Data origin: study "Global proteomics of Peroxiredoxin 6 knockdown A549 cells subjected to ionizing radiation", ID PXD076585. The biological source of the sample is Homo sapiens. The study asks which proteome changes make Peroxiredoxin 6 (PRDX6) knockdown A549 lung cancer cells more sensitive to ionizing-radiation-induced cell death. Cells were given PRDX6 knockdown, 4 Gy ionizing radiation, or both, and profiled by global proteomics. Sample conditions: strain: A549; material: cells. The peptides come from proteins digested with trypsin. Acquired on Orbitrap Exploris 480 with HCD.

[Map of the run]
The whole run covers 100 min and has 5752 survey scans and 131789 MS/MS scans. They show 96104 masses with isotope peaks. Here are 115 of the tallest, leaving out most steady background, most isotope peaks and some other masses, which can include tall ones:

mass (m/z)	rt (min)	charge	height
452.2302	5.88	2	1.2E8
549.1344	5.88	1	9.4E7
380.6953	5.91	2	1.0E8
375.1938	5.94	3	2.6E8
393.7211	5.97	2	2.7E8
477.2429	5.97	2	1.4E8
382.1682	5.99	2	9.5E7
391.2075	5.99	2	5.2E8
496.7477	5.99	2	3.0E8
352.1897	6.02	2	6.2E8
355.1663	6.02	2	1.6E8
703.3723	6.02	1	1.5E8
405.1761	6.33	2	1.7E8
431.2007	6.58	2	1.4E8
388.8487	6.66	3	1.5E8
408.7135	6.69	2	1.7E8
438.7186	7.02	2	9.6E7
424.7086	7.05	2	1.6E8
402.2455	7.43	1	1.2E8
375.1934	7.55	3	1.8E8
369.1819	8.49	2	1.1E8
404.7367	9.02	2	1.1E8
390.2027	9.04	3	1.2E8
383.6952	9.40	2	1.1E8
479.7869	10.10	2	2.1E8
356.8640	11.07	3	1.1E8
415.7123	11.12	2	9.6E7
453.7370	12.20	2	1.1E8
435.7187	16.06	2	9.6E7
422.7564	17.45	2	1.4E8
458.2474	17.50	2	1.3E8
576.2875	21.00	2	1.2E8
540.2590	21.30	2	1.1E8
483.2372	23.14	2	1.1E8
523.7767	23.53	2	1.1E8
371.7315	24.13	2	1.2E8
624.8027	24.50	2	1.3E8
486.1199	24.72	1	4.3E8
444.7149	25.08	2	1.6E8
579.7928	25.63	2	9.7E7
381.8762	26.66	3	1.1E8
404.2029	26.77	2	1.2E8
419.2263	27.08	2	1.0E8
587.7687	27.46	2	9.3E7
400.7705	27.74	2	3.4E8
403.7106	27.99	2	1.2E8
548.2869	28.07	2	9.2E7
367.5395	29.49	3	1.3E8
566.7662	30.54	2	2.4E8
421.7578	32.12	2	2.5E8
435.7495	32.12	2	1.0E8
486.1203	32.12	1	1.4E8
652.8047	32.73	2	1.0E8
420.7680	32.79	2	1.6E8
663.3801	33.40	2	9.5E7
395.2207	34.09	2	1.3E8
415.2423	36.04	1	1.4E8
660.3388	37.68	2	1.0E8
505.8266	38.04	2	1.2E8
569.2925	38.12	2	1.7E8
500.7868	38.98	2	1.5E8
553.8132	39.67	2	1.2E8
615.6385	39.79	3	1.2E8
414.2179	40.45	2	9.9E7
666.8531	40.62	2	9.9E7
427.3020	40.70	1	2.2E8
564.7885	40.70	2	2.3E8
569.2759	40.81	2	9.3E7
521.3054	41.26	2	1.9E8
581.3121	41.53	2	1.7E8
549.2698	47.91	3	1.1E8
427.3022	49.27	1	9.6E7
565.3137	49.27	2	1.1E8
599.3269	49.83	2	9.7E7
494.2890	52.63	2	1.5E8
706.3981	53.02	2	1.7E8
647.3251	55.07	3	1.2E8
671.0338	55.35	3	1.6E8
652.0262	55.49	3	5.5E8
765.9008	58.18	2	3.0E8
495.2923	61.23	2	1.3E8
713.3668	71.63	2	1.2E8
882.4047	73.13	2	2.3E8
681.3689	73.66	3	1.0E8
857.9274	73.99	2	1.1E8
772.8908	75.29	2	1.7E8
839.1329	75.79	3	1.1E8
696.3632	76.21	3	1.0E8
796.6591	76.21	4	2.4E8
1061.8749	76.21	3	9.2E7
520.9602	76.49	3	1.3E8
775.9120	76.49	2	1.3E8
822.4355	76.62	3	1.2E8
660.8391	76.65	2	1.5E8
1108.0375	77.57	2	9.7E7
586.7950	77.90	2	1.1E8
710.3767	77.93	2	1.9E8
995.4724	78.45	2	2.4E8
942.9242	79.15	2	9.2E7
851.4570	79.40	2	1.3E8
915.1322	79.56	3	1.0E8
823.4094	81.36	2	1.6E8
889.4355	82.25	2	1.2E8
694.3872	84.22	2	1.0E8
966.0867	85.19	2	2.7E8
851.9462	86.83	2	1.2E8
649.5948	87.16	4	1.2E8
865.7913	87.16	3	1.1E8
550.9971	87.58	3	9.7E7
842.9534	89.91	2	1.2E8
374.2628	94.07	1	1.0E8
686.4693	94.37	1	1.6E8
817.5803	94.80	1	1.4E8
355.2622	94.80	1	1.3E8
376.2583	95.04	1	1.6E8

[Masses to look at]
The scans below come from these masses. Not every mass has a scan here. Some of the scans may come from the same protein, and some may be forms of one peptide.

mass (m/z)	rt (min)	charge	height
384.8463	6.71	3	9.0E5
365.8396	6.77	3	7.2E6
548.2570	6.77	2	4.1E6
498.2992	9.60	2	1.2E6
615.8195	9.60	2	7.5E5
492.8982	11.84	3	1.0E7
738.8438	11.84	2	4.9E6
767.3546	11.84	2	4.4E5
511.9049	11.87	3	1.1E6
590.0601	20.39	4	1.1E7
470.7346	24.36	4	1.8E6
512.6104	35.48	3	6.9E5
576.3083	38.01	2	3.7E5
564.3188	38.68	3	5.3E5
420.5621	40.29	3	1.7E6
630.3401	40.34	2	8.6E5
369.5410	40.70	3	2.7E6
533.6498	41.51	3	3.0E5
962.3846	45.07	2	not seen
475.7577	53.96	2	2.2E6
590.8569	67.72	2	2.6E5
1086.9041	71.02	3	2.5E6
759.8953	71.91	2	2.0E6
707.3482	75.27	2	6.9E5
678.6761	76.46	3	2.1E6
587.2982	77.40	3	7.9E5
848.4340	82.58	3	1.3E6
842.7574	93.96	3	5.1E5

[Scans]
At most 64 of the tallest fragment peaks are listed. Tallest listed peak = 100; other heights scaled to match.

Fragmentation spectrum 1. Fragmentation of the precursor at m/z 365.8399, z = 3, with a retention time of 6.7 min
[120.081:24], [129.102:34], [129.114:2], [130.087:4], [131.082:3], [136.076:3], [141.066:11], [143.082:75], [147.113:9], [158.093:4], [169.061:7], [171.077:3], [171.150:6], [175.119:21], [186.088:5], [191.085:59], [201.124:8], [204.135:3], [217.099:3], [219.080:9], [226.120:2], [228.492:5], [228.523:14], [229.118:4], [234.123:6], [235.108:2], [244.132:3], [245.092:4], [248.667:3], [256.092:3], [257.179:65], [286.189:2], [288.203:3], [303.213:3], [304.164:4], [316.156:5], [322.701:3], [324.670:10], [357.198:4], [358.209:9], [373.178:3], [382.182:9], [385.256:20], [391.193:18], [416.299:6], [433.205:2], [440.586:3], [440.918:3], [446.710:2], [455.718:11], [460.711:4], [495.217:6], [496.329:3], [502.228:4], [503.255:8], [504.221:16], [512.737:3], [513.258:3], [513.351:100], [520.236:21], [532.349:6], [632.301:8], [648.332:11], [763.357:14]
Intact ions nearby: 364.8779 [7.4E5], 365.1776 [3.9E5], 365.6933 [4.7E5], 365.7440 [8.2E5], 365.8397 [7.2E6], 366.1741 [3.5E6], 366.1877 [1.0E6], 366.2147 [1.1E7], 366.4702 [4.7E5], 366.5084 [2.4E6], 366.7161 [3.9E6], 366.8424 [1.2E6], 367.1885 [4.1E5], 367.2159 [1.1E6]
Top hit: ANFDKESER
Estimated probability: 99%
Protein: Importin subunit beta-1 (KPNB1, Q14974)
What each peak is: 175.119 y1 | 304.164 y2 | 391.193 y3 | 520.236 y4 | 648.332 y5 | 324.670 y5²⁺ | 763.357 y6 | 382.182 y6²⁺ | 455.718 y7²⁺ | 512.737 y8²⁺ | 186.088 b2 | 502.228 y4-H2O | 316.156 y5-NH3²⁺ | 446.710 y7-H2O²⁺ | 504.221 y8-NH3²⁺ | 169.061 b2-NH3 | 158.093 a2 | 120.081 imm. F | 129.114 imm. R

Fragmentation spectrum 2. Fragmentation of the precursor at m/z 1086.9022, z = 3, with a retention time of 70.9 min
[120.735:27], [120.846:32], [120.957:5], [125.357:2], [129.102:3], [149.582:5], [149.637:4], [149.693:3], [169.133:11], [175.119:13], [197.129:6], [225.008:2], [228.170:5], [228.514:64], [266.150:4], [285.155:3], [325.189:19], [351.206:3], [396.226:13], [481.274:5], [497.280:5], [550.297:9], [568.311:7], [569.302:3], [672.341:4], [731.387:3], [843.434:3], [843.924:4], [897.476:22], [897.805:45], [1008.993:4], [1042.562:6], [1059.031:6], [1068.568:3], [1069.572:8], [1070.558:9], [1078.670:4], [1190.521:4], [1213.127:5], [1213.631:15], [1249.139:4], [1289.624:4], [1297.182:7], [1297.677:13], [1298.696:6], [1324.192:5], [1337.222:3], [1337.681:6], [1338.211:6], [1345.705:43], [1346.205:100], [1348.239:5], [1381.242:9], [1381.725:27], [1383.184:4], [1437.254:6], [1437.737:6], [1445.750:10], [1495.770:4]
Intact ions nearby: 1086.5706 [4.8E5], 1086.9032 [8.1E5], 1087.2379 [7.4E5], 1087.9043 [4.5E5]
Top hit: no reliable match

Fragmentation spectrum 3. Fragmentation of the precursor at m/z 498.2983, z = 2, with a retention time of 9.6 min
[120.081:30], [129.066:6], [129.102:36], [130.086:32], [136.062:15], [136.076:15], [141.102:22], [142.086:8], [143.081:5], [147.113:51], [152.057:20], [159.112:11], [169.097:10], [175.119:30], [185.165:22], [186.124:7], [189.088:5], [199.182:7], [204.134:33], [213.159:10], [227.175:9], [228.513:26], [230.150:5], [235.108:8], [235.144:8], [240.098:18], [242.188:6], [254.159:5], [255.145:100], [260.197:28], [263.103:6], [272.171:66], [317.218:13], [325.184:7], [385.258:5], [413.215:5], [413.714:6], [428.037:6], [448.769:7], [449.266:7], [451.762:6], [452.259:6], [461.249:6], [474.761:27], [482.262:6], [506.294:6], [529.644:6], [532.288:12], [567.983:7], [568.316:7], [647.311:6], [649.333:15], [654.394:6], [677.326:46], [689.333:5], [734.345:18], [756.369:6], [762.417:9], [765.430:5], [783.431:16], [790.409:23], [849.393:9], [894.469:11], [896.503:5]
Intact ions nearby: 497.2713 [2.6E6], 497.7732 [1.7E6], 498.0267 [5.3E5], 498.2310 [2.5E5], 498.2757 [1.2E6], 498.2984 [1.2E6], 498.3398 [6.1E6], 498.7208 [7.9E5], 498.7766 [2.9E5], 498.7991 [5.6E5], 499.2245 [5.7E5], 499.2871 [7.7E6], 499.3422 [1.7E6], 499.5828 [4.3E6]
Top hit: VLELKEHK
Estimated probability: 98%
Protein: Heterogeneous nuclear ribonucleoprotein D-like (HNRNPDL, O14979)
What each peak is: 147.113 y1 | 413.215 y3 | 654.394 y5 | 783.431 y6 | 896.503 y7 | 448.769 y7²⁺ | 213.159 b2 | 129.102 y1-H2O | 130.086 y1-NH3 | 765.430 y6-H2O | 185.165 a2

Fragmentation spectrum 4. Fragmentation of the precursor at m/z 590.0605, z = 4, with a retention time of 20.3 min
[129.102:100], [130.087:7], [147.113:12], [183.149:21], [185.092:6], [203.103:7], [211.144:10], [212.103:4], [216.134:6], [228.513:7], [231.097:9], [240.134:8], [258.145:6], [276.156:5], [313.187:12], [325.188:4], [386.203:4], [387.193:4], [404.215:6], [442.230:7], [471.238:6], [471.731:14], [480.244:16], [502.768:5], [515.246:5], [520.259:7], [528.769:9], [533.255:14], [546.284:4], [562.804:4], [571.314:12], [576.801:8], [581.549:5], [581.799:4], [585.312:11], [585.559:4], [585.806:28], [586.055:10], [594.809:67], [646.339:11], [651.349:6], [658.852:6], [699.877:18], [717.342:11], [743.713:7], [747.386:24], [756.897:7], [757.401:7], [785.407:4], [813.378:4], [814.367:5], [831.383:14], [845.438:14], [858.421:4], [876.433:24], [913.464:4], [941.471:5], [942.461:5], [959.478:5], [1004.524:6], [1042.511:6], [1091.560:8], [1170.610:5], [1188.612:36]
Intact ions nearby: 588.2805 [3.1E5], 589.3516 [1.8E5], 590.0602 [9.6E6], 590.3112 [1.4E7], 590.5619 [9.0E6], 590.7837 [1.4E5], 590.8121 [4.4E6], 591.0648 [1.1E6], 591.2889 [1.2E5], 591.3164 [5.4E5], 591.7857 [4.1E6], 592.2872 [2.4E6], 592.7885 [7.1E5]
Top hit: unknown

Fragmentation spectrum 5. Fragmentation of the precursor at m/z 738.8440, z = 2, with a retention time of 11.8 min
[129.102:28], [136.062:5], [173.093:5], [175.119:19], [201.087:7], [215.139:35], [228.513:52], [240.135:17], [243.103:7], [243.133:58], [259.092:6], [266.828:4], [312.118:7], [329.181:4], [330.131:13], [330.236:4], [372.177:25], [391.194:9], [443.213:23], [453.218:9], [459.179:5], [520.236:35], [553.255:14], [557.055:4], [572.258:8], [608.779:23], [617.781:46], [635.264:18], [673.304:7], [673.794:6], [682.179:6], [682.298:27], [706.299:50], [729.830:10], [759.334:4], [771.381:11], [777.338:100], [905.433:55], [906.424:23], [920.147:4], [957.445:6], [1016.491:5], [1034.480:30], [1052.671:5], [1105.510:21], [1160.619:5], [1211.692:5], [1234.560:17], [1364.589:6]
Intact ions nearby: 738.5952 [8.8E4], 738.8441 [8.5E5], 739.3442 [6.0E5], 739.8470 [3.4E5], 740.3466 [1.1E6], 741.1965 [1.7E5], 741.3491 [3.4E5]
Top hit: LEEAEKAADESER
Estimated probability: 99%
Protein: Tropomyosin alpha-4 chain (TPM4, P67936) (or a close relative)
What each peak is: 175.119 y1 | 391.194 y3 | 520.236 y4 | 635.264 y5 | 706.299 y6 | 777.338 y7 | 905.433 y8 | 453.218 y8²⁺ | 1034.480 y9 | 1105.510 y10 | 553.255 y10²⁺ | 1234.560 y11 | 617.781 y11²⁺ | 682.298 y12²⁺ | 243.133 b2 | 372.177 b3 | 443.213 b4 | 572.258 b5 | 771.381 b7 | 957.445 b9 | 759.334 y7-H2O | 608.779 y11-H2O²⁺ | 673.304 y12-H2O²⁺ | 673.794 y12-NH3²⁺ | 215.139 a2 | 729.830 parent-H2O²⁺ | 173.093 EA-CO internal | 201.087 EA internal | 259.092 EE internal | 312.118 EEA-H2O internal | 329.181 AEK internal | 330.131 EEA internal

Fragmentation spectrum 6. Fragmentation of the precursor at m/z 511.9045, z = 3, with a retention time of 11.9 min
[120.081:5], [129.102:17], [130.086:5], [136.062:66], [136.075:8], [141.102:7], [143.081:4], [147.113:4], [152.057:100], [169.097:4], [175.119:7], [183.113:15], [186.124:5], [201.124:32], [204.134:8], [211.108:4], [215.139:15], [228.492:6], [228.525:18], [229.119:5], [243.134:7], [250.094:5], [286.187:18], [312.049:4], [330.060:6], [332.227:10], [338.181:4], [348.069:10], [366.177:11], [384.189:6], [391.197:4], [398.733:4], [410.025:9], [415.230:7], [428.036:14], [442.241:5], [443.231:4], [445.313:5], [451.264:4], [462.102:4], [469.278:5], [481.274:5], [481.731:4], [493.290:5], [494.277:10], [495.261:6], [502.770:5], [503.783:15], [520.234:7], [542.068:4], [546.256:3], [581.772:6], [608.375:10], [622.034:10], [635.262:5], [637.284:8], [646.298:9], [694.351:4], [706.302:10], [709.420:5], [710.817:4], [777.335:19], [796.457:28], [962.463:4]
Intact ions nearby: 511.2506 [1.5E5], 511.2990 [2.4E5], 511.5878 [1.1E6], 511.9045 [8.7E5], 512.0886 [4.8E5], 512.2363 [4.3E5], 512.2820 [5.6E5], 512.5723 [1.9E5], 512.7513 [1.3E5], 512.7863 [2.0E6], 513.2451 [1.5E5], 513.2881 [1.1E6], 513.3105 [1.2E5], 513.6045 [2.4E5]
Compared with scan 5, this peptide measures about 57.02 Da heavier. Shared peaks include scan 5's b2, y1, y3, y4, y5, y6 and y7. Moved by the same mass, divided by the ion's charge: scan 5's y8 to 962.463, y8²⁺ to 481.731, y10²⁺ to 581.772, y11²⁺ to 646.298, y12²⁺ to 710.817.
Top hit: LEEAEK[Carbamidomethyl]AADESER
Estimated probability: 90%
Protein: Tropomyosin alpha-4 chain (TPM4, P67936) (or a close relative)
What each peak is: 175.119 y1 | 391.197 y3 | 520.234 y4 | 635.262 y5 | 706.302 y6 | 777.335 y7 | 962.463 y8 | 481.731 y8²⁺ | 546.256 y9²⁺ | 581.772 y10²⁺ | 646.298 y11²⁺ | 710.817 y12²⁺ | 243.134 b2 | 637.284 y11-H2O²⁺ | 215.139 a2

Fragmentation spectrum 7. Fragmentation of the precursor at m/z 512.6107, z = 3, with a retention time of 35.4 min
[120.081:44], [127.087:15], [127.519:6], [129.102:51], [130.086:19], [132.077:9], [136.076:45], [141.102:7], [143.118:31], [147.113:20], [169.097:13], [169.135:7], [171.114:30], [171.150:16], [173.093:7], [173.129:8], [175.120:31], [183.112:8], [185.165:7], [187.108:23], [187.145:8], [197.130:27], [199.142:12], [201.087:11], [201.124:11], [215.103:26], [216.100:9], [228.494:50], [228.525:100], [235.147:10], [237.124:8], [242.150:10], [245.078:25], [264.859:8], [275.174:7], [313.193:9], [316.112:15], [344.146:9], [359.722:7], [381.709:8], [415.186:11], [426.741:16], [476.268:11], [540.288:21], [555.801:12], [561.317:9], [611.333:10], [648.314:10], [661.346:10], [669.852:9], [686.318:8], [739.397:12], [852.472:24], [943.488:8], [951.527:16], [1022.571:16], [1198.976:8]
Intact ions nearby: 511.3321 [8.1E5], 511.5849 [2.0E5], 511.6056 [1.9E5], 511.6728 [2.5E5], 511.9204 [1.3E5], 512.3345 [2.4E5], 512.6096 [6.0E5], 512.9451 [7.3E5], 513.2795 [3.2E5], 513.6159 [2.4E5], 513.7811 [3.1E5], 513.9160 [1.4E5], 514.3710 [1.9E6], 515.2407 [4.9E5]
Top hit: VDEAVAVLQAH[Carbamidomethyl]QAK
Estimated probability: 65%
Protein: Polyadenylate-binding protein 1 (PABPC1, P11940) (or a close relative), if the peptide is right
What each peak is: 147.113 y1 | 540.288 y4 | 611.333 y5 | 739.397 y6 | 852.472 y7 | 426.741 y7²⁺ | 951.527 y8 | 476.268 y8²⁺ | 1022.571 y9 | 561.317 y10²⁺ | 215.103 b2 | 344.146 b3 | 415.186 b4 | 129.102 y1-H2O | 130.086 y1-NH3 | 201.124 y2-NH3 | 187.108 a2 | 242.150 AVA internal | 316.112 DEA internal

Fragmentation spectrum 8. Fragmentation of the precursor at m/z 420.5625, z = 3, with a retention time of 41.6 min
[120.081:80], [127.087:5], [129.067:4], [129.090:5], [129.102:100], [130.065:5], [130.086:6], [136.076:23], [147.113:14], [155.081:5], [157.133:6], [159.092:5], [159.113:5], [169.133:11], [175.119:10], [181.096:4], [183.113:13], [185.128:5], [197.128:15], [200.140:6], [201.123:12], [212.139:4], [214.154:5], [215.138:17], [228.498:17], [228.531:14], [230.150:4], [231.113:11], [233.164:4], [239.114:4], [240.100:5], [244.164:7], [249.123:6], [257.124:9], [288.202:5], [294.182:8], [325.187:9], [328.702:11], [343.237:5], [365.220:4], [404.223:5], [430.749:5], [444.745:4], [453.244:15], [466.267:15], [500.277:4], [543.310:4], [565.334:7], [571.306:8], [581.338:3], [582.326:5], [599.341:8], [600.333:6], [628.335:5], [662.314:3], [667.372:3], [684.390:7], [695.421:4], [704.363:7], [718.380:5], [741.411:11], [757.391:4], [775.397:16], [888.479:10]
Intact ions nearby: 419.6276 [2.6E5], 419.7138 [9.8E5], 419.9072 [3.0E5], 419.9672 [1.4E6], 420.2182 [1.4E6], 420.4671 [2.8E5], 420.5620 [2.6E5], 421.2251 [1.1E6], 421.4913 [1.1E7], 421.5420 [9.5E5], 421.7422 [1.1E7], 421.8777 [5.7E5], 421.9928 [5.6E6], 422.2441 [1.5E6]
Top hit: KGWLLEEQTR
Estimated probability: 90%
Protein: Histone-lysine N-methyltransferase ASH1L (ASH1L, Q9NR48)
What each peak is: 175.119 y1 | 404.223 y3 | 662.314 y5 | 775.397 y6 | 888.479 y7 | 444.745 y7²⁺ | 757.391 y6-H2O | 581.338 b5-NH3 | 159.092 imm. W

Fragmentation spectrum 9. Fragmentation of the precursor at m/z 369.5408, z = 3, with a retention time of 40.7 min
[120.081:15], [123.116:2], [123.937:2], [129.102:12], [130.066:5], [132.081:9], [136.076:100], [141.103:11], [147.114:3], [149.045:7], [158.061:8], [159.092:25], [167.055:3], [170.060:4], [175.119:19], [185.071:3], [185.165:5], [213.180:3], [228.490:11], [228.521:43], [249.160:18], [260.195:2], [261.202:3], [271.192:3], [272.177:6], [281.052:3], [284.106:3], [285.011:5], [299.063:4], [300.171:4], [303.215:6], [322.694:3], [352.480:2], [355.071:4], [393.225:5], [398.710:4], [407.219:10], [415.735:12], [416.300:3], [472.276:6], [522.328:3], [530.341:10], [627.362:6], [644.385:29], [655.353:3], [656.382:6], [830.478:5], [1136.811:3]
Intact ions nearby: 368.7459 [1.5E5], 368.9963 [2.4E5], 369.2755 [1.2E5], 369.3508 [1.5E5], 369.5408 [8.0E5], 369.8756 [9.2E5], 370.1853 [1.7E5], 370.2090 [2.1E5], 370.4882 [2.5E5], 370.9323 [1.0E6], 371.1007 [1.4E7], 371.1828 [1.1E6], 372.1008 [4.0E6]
Top hit: YLWNNIKR
Estimated probability: 99%
Protein: Calpain small subunit 1 (CAPNS1, P04632)
What each peak is: 175.119 y1 | 303.215 y2 | 416.300 y3 | 530.341 y4 | 644.385 y5 | 322.694 y5²⁺ | 830.478 y6 | 415.735 y6²⁺ | 472.276 y7²⁺ | 627.362 y5-NH3 | 407.219 y6-NH3²⁺ | 249.160 a2 | 272.177 LW-CO internal | 300.171 LW internal | 136.076 imm. Y | 159.092 imm. W

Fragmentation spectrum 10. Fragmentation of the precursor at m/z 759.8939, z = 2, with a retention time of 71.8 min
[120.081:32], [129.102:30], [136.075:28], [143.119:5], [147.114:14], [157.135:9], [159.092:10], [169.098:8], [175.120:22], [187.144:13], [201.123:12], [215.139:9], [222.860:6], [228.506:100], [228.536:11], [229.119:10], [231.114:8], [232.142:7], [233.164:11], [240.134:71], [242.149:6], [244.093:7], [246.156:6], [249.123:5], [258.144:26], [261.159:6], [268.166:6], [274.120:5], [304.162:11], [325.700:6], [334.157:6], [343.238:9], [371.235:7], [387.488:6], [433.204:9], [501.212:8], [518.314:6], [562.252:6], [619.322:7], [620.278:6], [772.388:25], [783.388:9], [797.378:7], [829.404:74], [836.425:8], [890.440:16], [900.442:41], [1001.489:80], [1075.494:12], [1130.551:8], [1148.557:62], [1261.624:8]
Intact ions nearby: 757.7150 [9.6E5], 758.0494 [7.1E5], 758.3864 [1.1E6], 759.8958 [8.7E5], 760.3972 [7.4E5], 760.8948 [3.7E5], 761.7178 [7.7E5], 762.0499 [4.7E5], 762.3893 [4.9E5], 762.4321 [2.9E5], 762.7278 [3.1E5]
Top hit: GSLLFTAGPLEEER
Estimated probability: 99%
Protein: Biliverdin reductase A (BLVRA, P53004)
What each peak is: 175.120 y1 | 304.162 y2 | 433.204 y3 | 562.252 y4 | 772.388 y6 | 829.404 y7 | 900.442 y8 | 1001.489 y9 | 1148.557 y10 | 258.144 b3 | 1130.551 y10-H2O | 240.134 b3-H2O | 201.123 SL internal | 231.114 FT-H2O internal | 233.164 LF-CO internal | 249.123 FT internal | 261.159 LF internal | 268.166 GPL internal | 120.081 imm. F

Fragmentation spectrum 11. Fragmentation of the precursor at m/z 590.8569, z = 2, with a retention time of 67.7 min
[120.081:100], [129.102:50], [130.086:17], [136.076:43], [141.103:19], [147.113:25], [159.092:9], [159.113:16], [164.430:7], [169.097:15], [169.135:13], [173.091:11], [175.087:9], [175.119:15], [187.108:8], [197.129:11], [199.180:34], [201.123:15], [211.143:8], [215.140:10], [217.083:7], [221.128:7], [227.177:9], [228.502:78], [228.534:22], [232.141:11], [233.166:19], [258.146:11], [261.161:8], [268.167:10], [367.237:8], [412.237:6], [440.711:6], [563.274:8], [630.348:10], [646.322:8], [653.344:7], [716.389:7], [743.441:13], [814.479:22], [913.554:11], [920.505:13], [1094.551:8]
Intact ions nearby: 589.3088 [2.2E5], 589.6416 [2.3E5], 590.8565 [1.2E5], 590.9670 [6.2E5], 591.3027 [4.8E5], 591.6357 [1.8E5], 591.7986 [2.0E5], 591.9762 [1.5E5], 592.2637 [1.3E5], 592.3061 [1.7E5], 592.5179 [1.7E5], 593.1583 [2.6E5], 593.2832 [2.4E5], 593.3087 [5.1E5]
Top hit: APVVAIAVLDGR
Estimated probability: 99%
Protein: Lethal(2) giant larvae protein homolog 1 (LLGL1, Q15334)
What each peak is: 175.119 y1 | 232.141 y2 | 743.441 y7 | 814.479 y8 | 913.554 y9 | 169.097 b2 | 268.167 b3 | 367.237 b4 | 141.103 a2

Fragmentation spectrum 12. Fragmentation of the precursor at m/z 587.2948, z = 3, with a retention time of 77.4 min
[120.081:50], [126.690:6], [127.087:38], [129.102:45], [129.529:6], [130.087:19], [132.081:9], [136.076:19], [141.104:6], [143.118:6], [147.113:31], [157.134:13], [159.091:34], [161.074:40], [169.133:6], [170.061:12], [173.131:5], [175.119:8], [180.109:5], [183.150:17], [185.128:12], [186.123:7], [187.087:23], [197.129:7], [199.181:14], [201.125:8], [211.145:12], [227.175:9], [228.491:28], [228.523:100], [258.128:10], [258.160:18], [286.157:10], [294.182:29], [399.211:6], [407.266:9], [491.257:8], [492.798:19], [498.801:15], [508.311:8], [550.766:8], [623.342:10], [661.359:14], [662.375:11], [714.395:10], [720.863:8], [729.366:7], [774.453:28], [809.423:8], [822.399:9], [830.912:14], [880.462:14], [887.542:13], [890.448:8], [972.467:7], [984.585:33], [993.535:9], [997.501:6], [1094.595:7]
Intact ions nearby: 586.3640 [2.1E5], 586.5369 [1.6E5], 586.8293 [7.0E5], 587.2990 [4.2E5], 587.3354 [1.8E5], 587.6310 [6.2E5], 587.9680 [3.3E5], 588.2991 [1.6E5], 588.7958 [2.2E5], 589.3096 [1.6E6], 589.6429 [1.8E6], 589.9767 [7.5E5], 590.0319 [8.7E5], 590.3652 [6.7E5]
Top hit: VWQDHTLAWDTIFK
Estimated probability: 99%
Protein: 1,25-dihydroxyvitamin D(3) 24-hydroxylase, mitochondrial (CYP24A1, Q07973)
What each peak is: 147.113 y1 | 294.182 y2 | 407.266 y3 | 508.311 y4 | 623.342 y5 | 809.423 y6 | 880.462 y7 | 993.535 y8 | 1094.595 y9 | 830.912 y13²⁺ | 286.157 b2 | 129.102 y1-H2O | 130.087 y1-NH3 | 729.366 y12-NH3²⁺ | 822.399 y13-NH3²⁺ | 258.160 a2 | 120.081 imm. F | 159.091 imm. W

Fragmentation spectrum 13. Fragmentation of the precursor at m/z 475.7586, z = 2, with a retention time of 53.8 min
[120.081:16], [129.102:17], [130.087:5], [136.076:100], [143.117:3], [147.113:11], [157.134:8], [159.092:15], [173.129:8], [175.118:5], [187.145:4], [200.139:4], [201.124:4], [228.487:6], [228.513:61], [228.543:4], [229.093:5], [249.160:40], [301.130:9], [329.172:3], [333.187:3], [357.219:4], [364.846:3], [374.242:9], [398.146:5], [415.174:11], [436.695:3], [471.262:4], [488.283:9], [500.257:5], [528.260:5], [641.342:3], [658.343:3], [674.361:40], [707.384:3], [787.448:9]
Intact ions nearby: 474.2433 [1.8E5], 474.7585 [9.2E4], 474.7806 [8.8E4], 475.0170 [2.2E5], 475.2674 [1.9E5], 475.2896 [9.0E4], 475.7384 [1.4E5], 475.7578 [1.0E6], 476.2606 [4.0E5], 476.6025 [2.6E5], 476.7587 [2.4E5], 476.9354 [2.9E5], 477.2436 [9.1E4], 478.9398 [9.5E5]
Against scan 9, the neutral mass is about 156.10 Da lighter. Moved by the same mass: that scan's y2 to 147.113 (y1 here), y4 to 374.242 (y3 here), y5 to 488.283 (y4 here).
Top hit: YLWNNIK
Estimated probability: 99%
Protein: Calpain small subunit 1 (CAPNS1, P04632) (or a close relative)
What each peak is: 147.113 y1 | 374.242 y3 | 488.283 y4 | 674.361 y5 | 787.448 y6 | 129.102 y1-H2O | 130.087 y1-NH3 | 357.219 y3-NH3 | 471.262 y4-NH3 | 329.172 y5-NH3²⁺ | 249.160 a2 | 229.093 NN internal | 301.130 WN internal | 415.174 WNN internal | 528.260 LWNN internal | 136.076 imm. Y | 159.092 imm. W

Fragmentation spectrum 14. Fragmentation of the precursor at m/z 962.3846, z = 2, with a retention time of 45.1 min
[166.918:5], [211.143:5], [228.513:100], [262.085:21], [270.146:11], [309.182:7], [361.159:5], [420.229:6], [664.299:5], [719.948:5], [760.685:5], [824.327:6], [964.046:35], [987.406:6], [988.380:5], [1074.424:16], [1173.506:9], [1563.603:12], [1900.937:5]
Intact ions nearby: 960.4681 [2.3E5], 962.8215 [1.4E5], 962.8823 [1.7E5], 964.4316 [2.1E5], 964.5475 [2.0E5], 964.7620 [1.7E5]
Top hit: TC[Carbamidomethyl]VTC[Carbamidomethyl]EVSYC[Carbamidomethyl]DEC[Carbamidomethyl]LK
Estimated probability: 99%
Protein: E3 ubiquitin-protein ligase Midline-1 (MID1, O15344)
What each peak is: 420.229 y3 | 664.299 y5 | 824.327 y6 | 987.406 y7 | 1074.424 y8 | 1173.506 y9 | 1563.603 y12 | 262.085 b2 | 361.159 b3

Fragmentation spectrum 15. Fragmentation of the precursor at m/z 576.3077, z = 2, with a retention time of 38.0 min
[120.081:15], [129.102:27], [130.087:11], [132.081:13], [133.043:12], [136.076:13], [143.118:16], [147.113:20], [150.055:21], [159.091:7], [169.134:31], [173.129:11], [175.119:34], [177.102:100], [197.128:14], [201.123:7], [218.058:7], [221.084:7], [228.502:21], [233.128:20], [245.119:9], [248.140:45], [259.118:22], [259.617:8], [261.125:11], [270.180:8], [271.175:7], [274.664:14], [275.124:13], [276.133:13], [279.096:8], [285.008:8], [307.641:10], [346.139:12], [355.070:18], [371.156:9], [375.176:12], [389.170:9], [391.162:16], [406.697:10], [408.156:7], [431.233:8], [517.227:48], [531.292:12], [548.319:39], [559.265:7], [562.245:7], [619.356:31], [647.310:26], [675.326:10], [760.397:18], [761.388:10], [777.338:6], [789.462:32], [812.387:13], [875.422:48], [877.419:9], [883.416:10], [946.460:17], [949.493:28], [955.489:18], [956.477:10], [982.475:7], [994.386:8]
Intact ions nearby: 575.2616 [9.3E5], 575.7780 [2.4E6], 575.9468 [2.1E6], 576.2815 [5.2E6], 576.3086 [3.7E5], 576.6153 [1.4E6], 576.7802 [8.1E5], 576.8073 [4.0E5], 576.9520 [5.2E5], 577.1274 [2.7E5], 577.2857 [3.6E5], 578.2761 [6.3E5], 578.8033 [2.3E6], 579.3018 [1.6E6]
Top hit: not identified

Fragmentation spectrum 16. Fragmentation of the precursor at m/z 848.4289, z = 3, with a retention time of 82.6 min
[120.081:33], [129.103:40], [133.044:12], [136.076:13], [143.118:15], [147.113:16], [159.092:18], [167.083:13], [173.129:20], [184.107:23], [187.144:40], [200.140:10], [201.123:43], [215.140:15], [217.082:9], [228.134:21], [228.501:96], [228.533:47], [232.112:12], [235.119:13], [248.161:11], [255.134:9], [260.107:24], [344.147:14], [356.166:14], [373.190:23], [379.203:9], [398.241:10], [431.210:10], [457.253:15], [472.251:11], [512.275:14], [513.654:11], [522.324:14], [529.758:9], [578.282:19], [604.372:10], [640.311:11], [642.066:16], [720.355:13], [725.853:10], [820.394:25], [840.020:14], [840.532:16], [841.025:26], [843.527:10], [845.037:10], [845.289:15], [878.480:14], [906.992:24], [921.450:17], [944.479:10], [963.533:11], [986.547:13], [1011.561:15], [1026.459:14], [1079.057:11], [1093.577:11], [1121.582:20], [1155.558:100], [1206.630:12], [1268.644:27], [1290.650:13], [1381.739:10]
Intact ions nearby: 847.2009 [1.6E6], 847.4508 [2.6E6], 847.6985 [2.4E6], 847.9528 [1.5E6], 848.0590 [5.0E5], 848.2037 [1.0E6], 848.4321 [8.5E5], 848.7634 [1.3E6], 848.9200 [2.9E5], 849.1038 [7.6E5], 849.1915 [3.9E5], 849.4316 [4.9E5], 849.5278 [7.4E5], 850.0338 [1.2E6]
Top hit: QMLVNAFTEQILPHFSTEGPQR
Estimated probability: 90%
Protein: Quinone oxidoreductase PIG3 (TP53I3, Q53FA7)
What each peak is: 457.253 y4 | 921.450 y8 | 529.758 y9²⁺ | 1155.558 y10 | 578.282 y10²⁺ | 1268.644 y11 | 1381.739 y12 | 260.107 b2 | 373.190 b3 | 472.251 b4 | 356.166 b3-NH3 | 640.311 b6-NH3 | 232.112 a2 | 398.241 LVNA internal | 120.081 imm. F

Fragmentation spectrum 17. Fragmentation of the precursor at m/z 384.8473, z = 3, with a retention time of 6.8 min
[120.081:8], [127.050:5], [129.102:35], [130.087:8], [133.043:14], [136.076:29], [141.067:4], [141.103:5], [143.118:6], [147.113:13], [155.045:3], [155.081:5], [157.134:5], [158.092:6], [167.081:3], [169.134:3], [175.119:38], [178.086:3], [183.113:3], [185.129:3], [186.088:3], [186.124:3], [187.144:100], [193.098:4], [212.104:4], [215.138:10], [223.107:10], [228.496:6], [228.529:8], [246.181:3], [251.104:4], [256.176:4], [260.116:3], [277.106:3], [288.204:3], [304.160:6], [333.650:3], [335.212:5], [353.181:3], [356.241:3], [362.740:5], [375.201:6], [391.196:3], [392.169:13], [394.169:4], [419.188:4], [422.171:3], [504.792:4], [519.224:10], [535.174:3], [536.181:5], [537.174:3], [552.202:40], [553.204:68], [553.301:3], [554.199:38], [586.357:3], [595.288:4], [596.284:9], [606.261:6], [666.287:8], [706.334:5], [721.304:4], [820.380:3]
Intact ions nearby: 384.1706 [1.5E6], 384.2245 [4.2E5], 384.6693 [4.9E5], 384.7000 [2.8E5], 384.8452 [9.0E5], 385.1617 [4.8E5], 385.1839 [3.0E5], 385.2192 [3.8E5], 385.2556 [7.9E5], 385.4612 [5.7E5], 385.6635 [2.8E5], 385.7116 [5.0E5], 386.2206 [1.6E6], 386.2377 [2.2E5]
Top hit: ANFDK[Carbamidomethyl]ESER
Estimated probability: 30%
Not ruled out: ANFDKE[Carbamidomethyl]SER (10%)
Protein: Importin subunit beta-1 (KPNB1, Q14974), if the peptide is right
What each peak is (first sequence): 175.119 y1 | 304.160 y2 | 391.196 y3 | 353.181 y5²⁺ | 820.380 y6 | 186.088 b2 | 158.092 a2 | 120.081 imm. F

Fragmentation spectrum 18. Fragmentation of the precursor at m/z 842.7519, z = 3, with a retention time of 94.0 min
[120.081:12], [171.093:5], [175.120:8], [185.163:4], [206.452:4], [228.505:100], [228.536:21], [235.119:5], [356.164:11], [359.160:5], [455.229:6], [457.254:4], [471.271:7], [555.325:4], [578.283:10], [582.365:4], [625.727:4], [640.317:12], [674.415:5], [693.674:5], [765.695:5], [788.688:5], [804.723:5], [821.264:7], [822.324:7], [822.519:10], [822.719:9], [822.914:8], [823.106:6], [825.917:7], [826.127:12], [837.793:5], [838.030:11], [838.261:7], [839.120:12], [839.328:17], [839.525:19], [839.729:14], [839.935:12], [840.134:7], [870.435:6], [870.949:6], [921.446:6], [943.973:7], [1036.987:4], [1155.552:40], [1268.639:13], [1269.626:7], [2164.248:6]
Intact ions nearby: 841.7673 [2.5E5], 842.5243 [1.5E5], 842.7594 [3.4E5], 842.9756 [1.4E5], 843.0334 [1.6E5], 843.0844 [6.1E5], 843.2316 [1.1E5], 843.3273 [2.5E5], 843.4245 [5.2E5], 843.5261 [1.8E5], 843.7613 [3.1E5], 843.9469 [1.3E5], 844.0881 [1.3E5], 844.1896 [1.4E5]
Compared with scan 16, the neutral mass is about 17.03 Da lighter. The peaks in common include scan 16's y4, y8, y10, y10²⁺ and y11. Moved by the same mass: scan 16's b3 to 356.164, b4 to 455.229.
Top hit: [Gln->pyro-Glu]-QMLVNAFTEQILPHFSTEGPQR
Estimated probability: 90%
Protein: Quinone oxidoreductase PIG3 (TP53I3, Q53FA7)
What each peak is: 175.120 y1 | 457.254 y4 | 921.446 y8 | 1155.552 y10 | 578.283 y10²⁺ | 1268.639 y11 | 870.435 y15²⁺ | 943.973 y16²⁺ | 356.164 b3 | 455.229 b4 | 640.317 b6 | 120.081 imm. F

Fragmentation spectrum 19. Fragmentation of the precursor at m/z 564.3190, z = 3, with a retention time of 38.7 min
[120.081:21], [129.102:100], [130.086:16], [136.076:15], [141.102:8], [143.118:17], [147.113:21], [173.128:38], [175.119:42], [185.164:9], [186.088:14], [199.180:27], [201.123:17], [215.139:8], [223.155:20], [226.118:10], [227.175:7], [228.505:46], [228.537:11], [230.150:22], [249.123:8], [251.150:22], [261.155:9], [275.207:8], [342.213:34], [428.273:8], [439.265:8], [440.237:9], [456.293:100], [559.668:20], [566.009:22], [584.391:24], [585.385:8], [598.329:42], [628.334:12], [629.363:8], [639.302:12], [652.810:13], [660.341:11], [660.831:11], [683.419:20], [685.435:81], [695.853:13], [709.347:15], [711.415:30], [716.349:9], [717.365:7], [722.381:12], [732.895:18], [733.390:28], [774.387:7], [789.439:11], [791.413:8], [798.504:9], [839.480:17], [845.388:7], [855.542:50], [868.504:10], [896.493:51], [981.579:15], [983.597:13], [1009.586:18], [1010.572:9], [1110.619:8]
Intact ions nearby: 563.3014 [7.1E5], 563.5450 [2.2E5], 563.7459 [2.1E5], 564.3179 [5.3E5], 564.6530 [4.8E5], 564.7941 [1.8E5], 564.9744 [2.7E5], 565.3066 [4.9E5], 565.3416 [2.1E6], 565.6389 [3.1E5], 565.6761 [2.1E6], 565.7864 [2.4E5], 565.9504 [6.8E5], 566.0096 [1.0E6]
Top hit: LLGQFSEKELAAEKK
Estimated probability: 90%
Protein: Biliverdin reductase A (BLVRA, P53004)
What each peak is: 147.113 y1 | 275.207 y2 | 732.895 y13²⁺ | 789.439 y14²⁺ | 227.175 b2 | 129.102 y1-H2O | 130.086 y1-NH3 | 695.853 y12-NH3²⁺ | 628.334 b6-H2O | 199.180 a2 | 120.081 imm. F | 733.390 y13²⁺ M+1

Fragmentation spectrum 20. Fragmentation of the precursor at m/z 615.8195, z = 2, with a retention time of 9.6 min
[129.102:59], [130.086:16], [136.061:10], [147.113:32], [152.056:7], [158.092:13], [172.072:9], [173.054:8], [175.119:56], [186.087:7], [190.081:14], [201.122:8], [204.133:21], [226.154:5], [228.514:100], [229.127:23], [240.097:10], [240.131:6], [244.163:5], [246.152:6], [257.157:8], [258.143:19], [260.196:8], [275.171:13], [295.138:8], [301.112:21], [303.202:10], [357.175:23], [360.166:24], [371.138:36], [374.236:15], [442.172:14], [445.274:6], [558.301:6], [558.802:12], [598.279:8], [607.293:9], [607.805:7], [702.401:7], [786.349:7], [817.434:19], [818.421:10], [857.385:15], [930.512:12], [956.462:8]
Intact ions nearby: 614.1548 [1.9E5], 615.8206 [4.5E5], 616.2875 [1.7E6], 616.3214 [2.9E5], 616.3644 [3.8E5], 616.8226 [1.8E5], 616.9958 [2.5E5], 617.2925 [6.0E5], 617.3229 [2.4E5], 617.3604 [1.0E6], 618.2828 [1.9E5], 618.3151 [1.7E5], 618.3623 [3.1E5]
Top hit: N[Deamidated]GQIDKEAVQK
Estimated probability: 99%
Protein: ATP-dependent 6-phosphofructokinase, platelet type (PFKP, Q01813)
What each peak is: 147.113 y1 | 275.171 y2 | 374.236 y3 | 445.274 y4 | 702.401 y6 | 817.434 y7 | 930.512 y8 | 558.301 y10²⁺ | 173.054 b2 | 301.112 b3 | 786.349 b7 | 857.385 b8 | 956.462 b9 | 129.102 y1-H2O | 130.086 y1-NH3 | 257.157 y2-H2O | 258.143 y2-NH3 | 607.293 parent-NH3²⁺ | 357.175 QID internal

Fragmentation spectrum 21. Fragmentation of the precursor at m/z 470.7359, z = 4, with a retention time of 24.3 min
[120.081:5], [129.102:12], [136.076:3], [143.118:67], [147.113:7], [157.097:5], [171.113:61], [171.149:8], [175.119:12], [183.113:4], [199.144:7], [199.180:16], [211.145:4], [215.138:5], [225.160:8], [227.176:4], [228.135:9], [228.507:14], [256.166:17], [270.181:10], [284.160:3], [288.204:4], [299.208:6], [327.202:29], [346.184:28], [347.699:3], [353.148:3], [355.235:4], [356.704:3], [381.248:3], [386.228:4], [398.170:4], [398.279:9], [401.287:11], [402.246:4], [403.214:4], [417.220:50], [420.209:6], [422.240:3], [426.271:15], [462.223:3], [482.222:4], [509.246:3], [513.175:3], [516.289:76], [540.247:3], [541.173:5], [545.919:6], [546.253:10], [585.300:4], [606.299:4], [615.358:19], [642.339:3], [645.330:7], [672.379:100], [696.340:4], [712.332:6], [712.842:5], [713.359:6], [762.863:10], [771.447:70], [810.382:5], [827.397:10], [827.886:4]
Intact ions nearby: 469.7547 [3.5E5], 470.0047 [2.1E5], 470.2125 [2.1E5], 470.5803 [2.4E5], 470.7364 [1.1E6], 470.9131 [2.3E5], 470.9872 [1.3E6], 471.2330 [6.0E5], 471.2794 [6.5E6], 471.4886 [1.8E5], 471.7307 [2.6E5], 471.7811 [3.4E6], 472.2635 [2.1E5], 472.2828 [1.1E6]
Top hit: LLETTDRPDGHQ[Deamidated]NNLR
Estimated probability: 90%
Not ruled out: LLETTDRPDGHQN[Deamidated]NLR (10%)
Protein: Importin subunit beta-1 (KPNB1, Q14974)
What each peak is (first sequence): 175.119 y1 | 288.204 y2 | 402.246 y3 | 516.289 y4 | 645.330 y5 | 420.209 y7²⁺ | 712.332 y12²⁺ | 762.863 y13²⁺ | 827.397 y14²⁺ | 227.176 b2 | 199.180 a2

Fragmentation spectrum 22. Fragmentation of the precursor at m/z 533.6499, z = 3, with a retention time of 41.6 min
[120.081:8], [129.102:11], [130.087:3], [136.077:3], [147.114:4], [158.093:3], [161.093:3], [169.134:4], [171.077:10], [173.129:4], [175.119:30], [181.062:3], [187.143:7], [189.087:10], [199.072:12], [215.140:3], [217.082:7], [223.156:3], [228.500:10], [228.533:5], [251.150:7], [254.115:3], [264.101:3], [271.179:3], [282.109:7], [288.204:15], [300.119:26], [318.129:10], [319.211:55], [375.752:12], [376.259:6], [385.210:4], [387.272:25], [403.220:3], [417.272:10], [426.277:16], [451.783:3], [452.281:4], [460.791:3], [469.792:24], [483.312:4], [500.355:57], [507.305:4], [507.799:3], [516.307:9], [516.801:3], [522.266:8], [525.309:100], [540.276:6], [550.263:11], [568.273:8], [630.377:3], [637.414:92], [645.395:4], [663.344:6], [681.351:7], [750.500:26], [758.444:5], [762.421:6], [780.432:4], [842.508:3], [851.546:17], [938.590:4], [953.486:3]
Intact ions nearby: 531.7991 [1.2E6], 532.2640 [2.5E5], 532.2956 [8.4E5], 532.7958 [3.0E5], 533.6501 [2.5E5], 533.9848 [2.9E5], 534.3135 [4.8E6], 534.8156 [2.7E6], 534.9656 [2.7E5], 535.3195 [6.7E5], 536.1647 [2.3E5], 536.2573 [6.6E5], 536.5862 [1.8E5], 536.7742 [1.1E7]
Top hit: RNVIFQPVAELK[Carbamidomethyl]K
Estimated probability: 25%
Not ruled out: RNVIFQPVAE[Carbamidomethyl]LKK (10%)
Protein: ATP-dependent 6-phosphofructokinase, platelet type (PFKP, Q01813), if the peptide is right
What each peak is (first sequence): 147.114 y1 | 223.156 y3²⁺ | 645.395 y5 | 136.077 b2²⁺ | 483.312 b4 | 630.377 b5 | 758.444 b6 | 129.102 y1-H2O | 130.087 y1-NH3 | 120.081 imm. F

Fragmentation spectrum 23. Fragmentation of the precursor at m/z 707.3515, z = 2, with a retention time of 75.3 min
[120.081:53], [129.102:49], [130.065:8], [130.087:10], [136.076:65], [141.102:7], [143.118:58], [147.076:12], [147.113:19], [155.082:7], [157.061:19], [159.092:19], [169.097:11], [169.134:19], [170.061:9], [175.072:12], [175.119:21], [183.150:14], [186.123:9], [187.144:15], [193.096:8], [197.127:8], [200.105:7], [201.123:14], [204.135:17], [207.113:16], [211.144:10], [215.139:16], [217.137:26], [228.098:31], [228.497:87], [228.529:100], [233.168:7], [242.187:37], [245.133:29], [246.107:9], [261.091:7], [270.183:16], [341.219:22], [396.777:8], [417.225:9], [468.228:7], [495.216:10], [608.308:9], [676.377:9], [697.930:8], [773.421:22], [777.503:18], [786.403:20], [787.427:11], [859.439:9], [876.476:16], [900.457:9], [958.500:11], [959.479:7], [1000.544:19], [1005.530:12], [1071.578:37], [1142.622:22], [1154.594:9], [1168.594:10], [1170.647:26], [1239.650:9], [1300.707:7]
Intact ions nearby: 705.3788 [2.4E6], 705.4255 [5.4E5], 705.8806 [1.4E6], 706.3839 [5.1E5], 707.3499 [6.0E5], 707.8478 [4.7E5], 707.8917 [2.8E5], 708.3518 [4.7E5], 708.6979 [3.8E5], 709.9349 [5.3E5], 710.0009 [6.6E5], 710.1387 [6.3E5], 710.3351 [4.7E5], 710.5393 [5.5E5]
Top hit: SSAYESLM[Carbamidomethyl]EIVK
Estimated probability: 55%
Not ruled out: SSAYESLME[Carbamidomethyl]IVK (20%)
Protein: Importin subunit beta-1 (KPNB1, Q14974), if the peptide is right
What each peak is (first sequence): 147.113 y1 | 676.377 y5 | 876.476 y7 | 1005.530 y8 | 1168.594 y9 | 1239.650 y10 | 175.072 b2 | 246.107 b3 | 129.102 y1-H2O | 130.087 y1-NH3 | 157.061 b2-H2O | 228.098 b3-H2O | 147.076 a2 | 136.076 imm. Y

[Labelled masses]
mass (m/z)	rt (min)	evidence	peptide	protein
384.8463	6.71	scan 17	ANFDK[Carbamidomethyl]ESER (only a guess)	KPNB1, if the peptide is right
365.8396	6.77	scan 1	ANFDKESER	KPNB1
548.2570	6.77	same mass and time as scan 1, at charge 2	ANFDKESER	KPNB1
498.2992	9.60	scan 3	VLELKEHK	HNRNPDL
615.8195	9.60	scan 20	N[Deamidated]GQIDKEAVQK	PFKP
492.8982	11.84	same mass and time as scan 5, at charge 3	LEEAEKAADESER	TPM4 (or a close relative)
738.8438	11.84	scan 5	LEEAEKAADESER	TPM4 (or a close relative)
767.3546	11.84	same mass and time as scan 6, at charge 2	LEEAEK[Carbamidomethyl]AADESER	TPM4 (or a close relative)
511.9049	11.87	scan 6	LEEAEK[Carbamidomethyl]AADESER	TPM4 (or a close relative)
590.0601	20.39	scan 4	unknown	-
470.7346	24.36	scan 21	LLETTDRPDGHQ[Deamidated]NNLR (site uncertain)	KPNB1
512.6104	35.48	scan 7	VDEAVAVLQAH[Carbamidomethyl]QAK (uncertain)	PABPC1 (or a close relative), if the peptide is right
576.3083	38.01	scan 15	unknown	-
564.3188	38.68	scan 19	LLGQFSEKELAAEKK	BLVRA
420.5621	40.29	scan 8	KGWLLEEQTR	ASH1L
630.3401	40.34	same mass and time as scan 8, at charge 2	KGWLLEEQTR	ASH1L
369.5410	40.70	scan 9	YLWNNIKR	CAPNS1
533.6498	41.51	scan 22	RNVIFQPVAELK[Carbamidomethyl]K (only a guess)	PFKP, if the peptide is right
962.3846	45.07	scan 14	TC[Carbamidomethyl]VTC[Carbamidomethyl]EVSYC[Carbamidomethyl]DEC[Carbamidomethyl]LK	MID1
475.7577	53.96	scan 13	YLWNNIK	CAPNS1 (or a close relative)
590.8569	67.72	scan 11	APVVAIAVLDGR	LLGL1
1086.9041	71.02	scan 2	unknown	-
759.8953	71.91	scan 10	GSLLFTAGPLEEER	BLVRA
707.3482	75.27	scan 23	SSAYESLM[Carbamidomethyl]EIVK (uncertain)	KPNB1, if the peptide is right
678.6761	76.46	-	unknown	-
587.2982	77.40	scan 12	VWQDHTLAWDTIFK	CYP24A1
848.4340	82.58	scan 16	QMLVNAFTEQILPHFSTEGPQR	TP53I3
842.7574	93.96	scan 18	[Gln->pyro-Glu]-QMLVNAFTEQILPHFSTEGPQR	TP53I3

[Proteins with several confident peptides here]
- Scans 1 and 21: 2 peptides of Importin subunit beta-1 (KPNB1, Q14974). These scans cover residues 207-215 and 510-525 of its 876 residues. Scans 17 and 23 may belong here too.
- Scans 9 and 13: 2 peptides of Calpain small subunit 1 (CAPNS1, P04632). These scans cover residues 166-173 of its 268 residues. 1 of the peptides could also come from a close relative.
- Scans 10 and 19: 2 peptides of Biliverdin reductase A (BLVRA, P53004). These scans cover residues 148-161 and 262-276 of its 296 residues.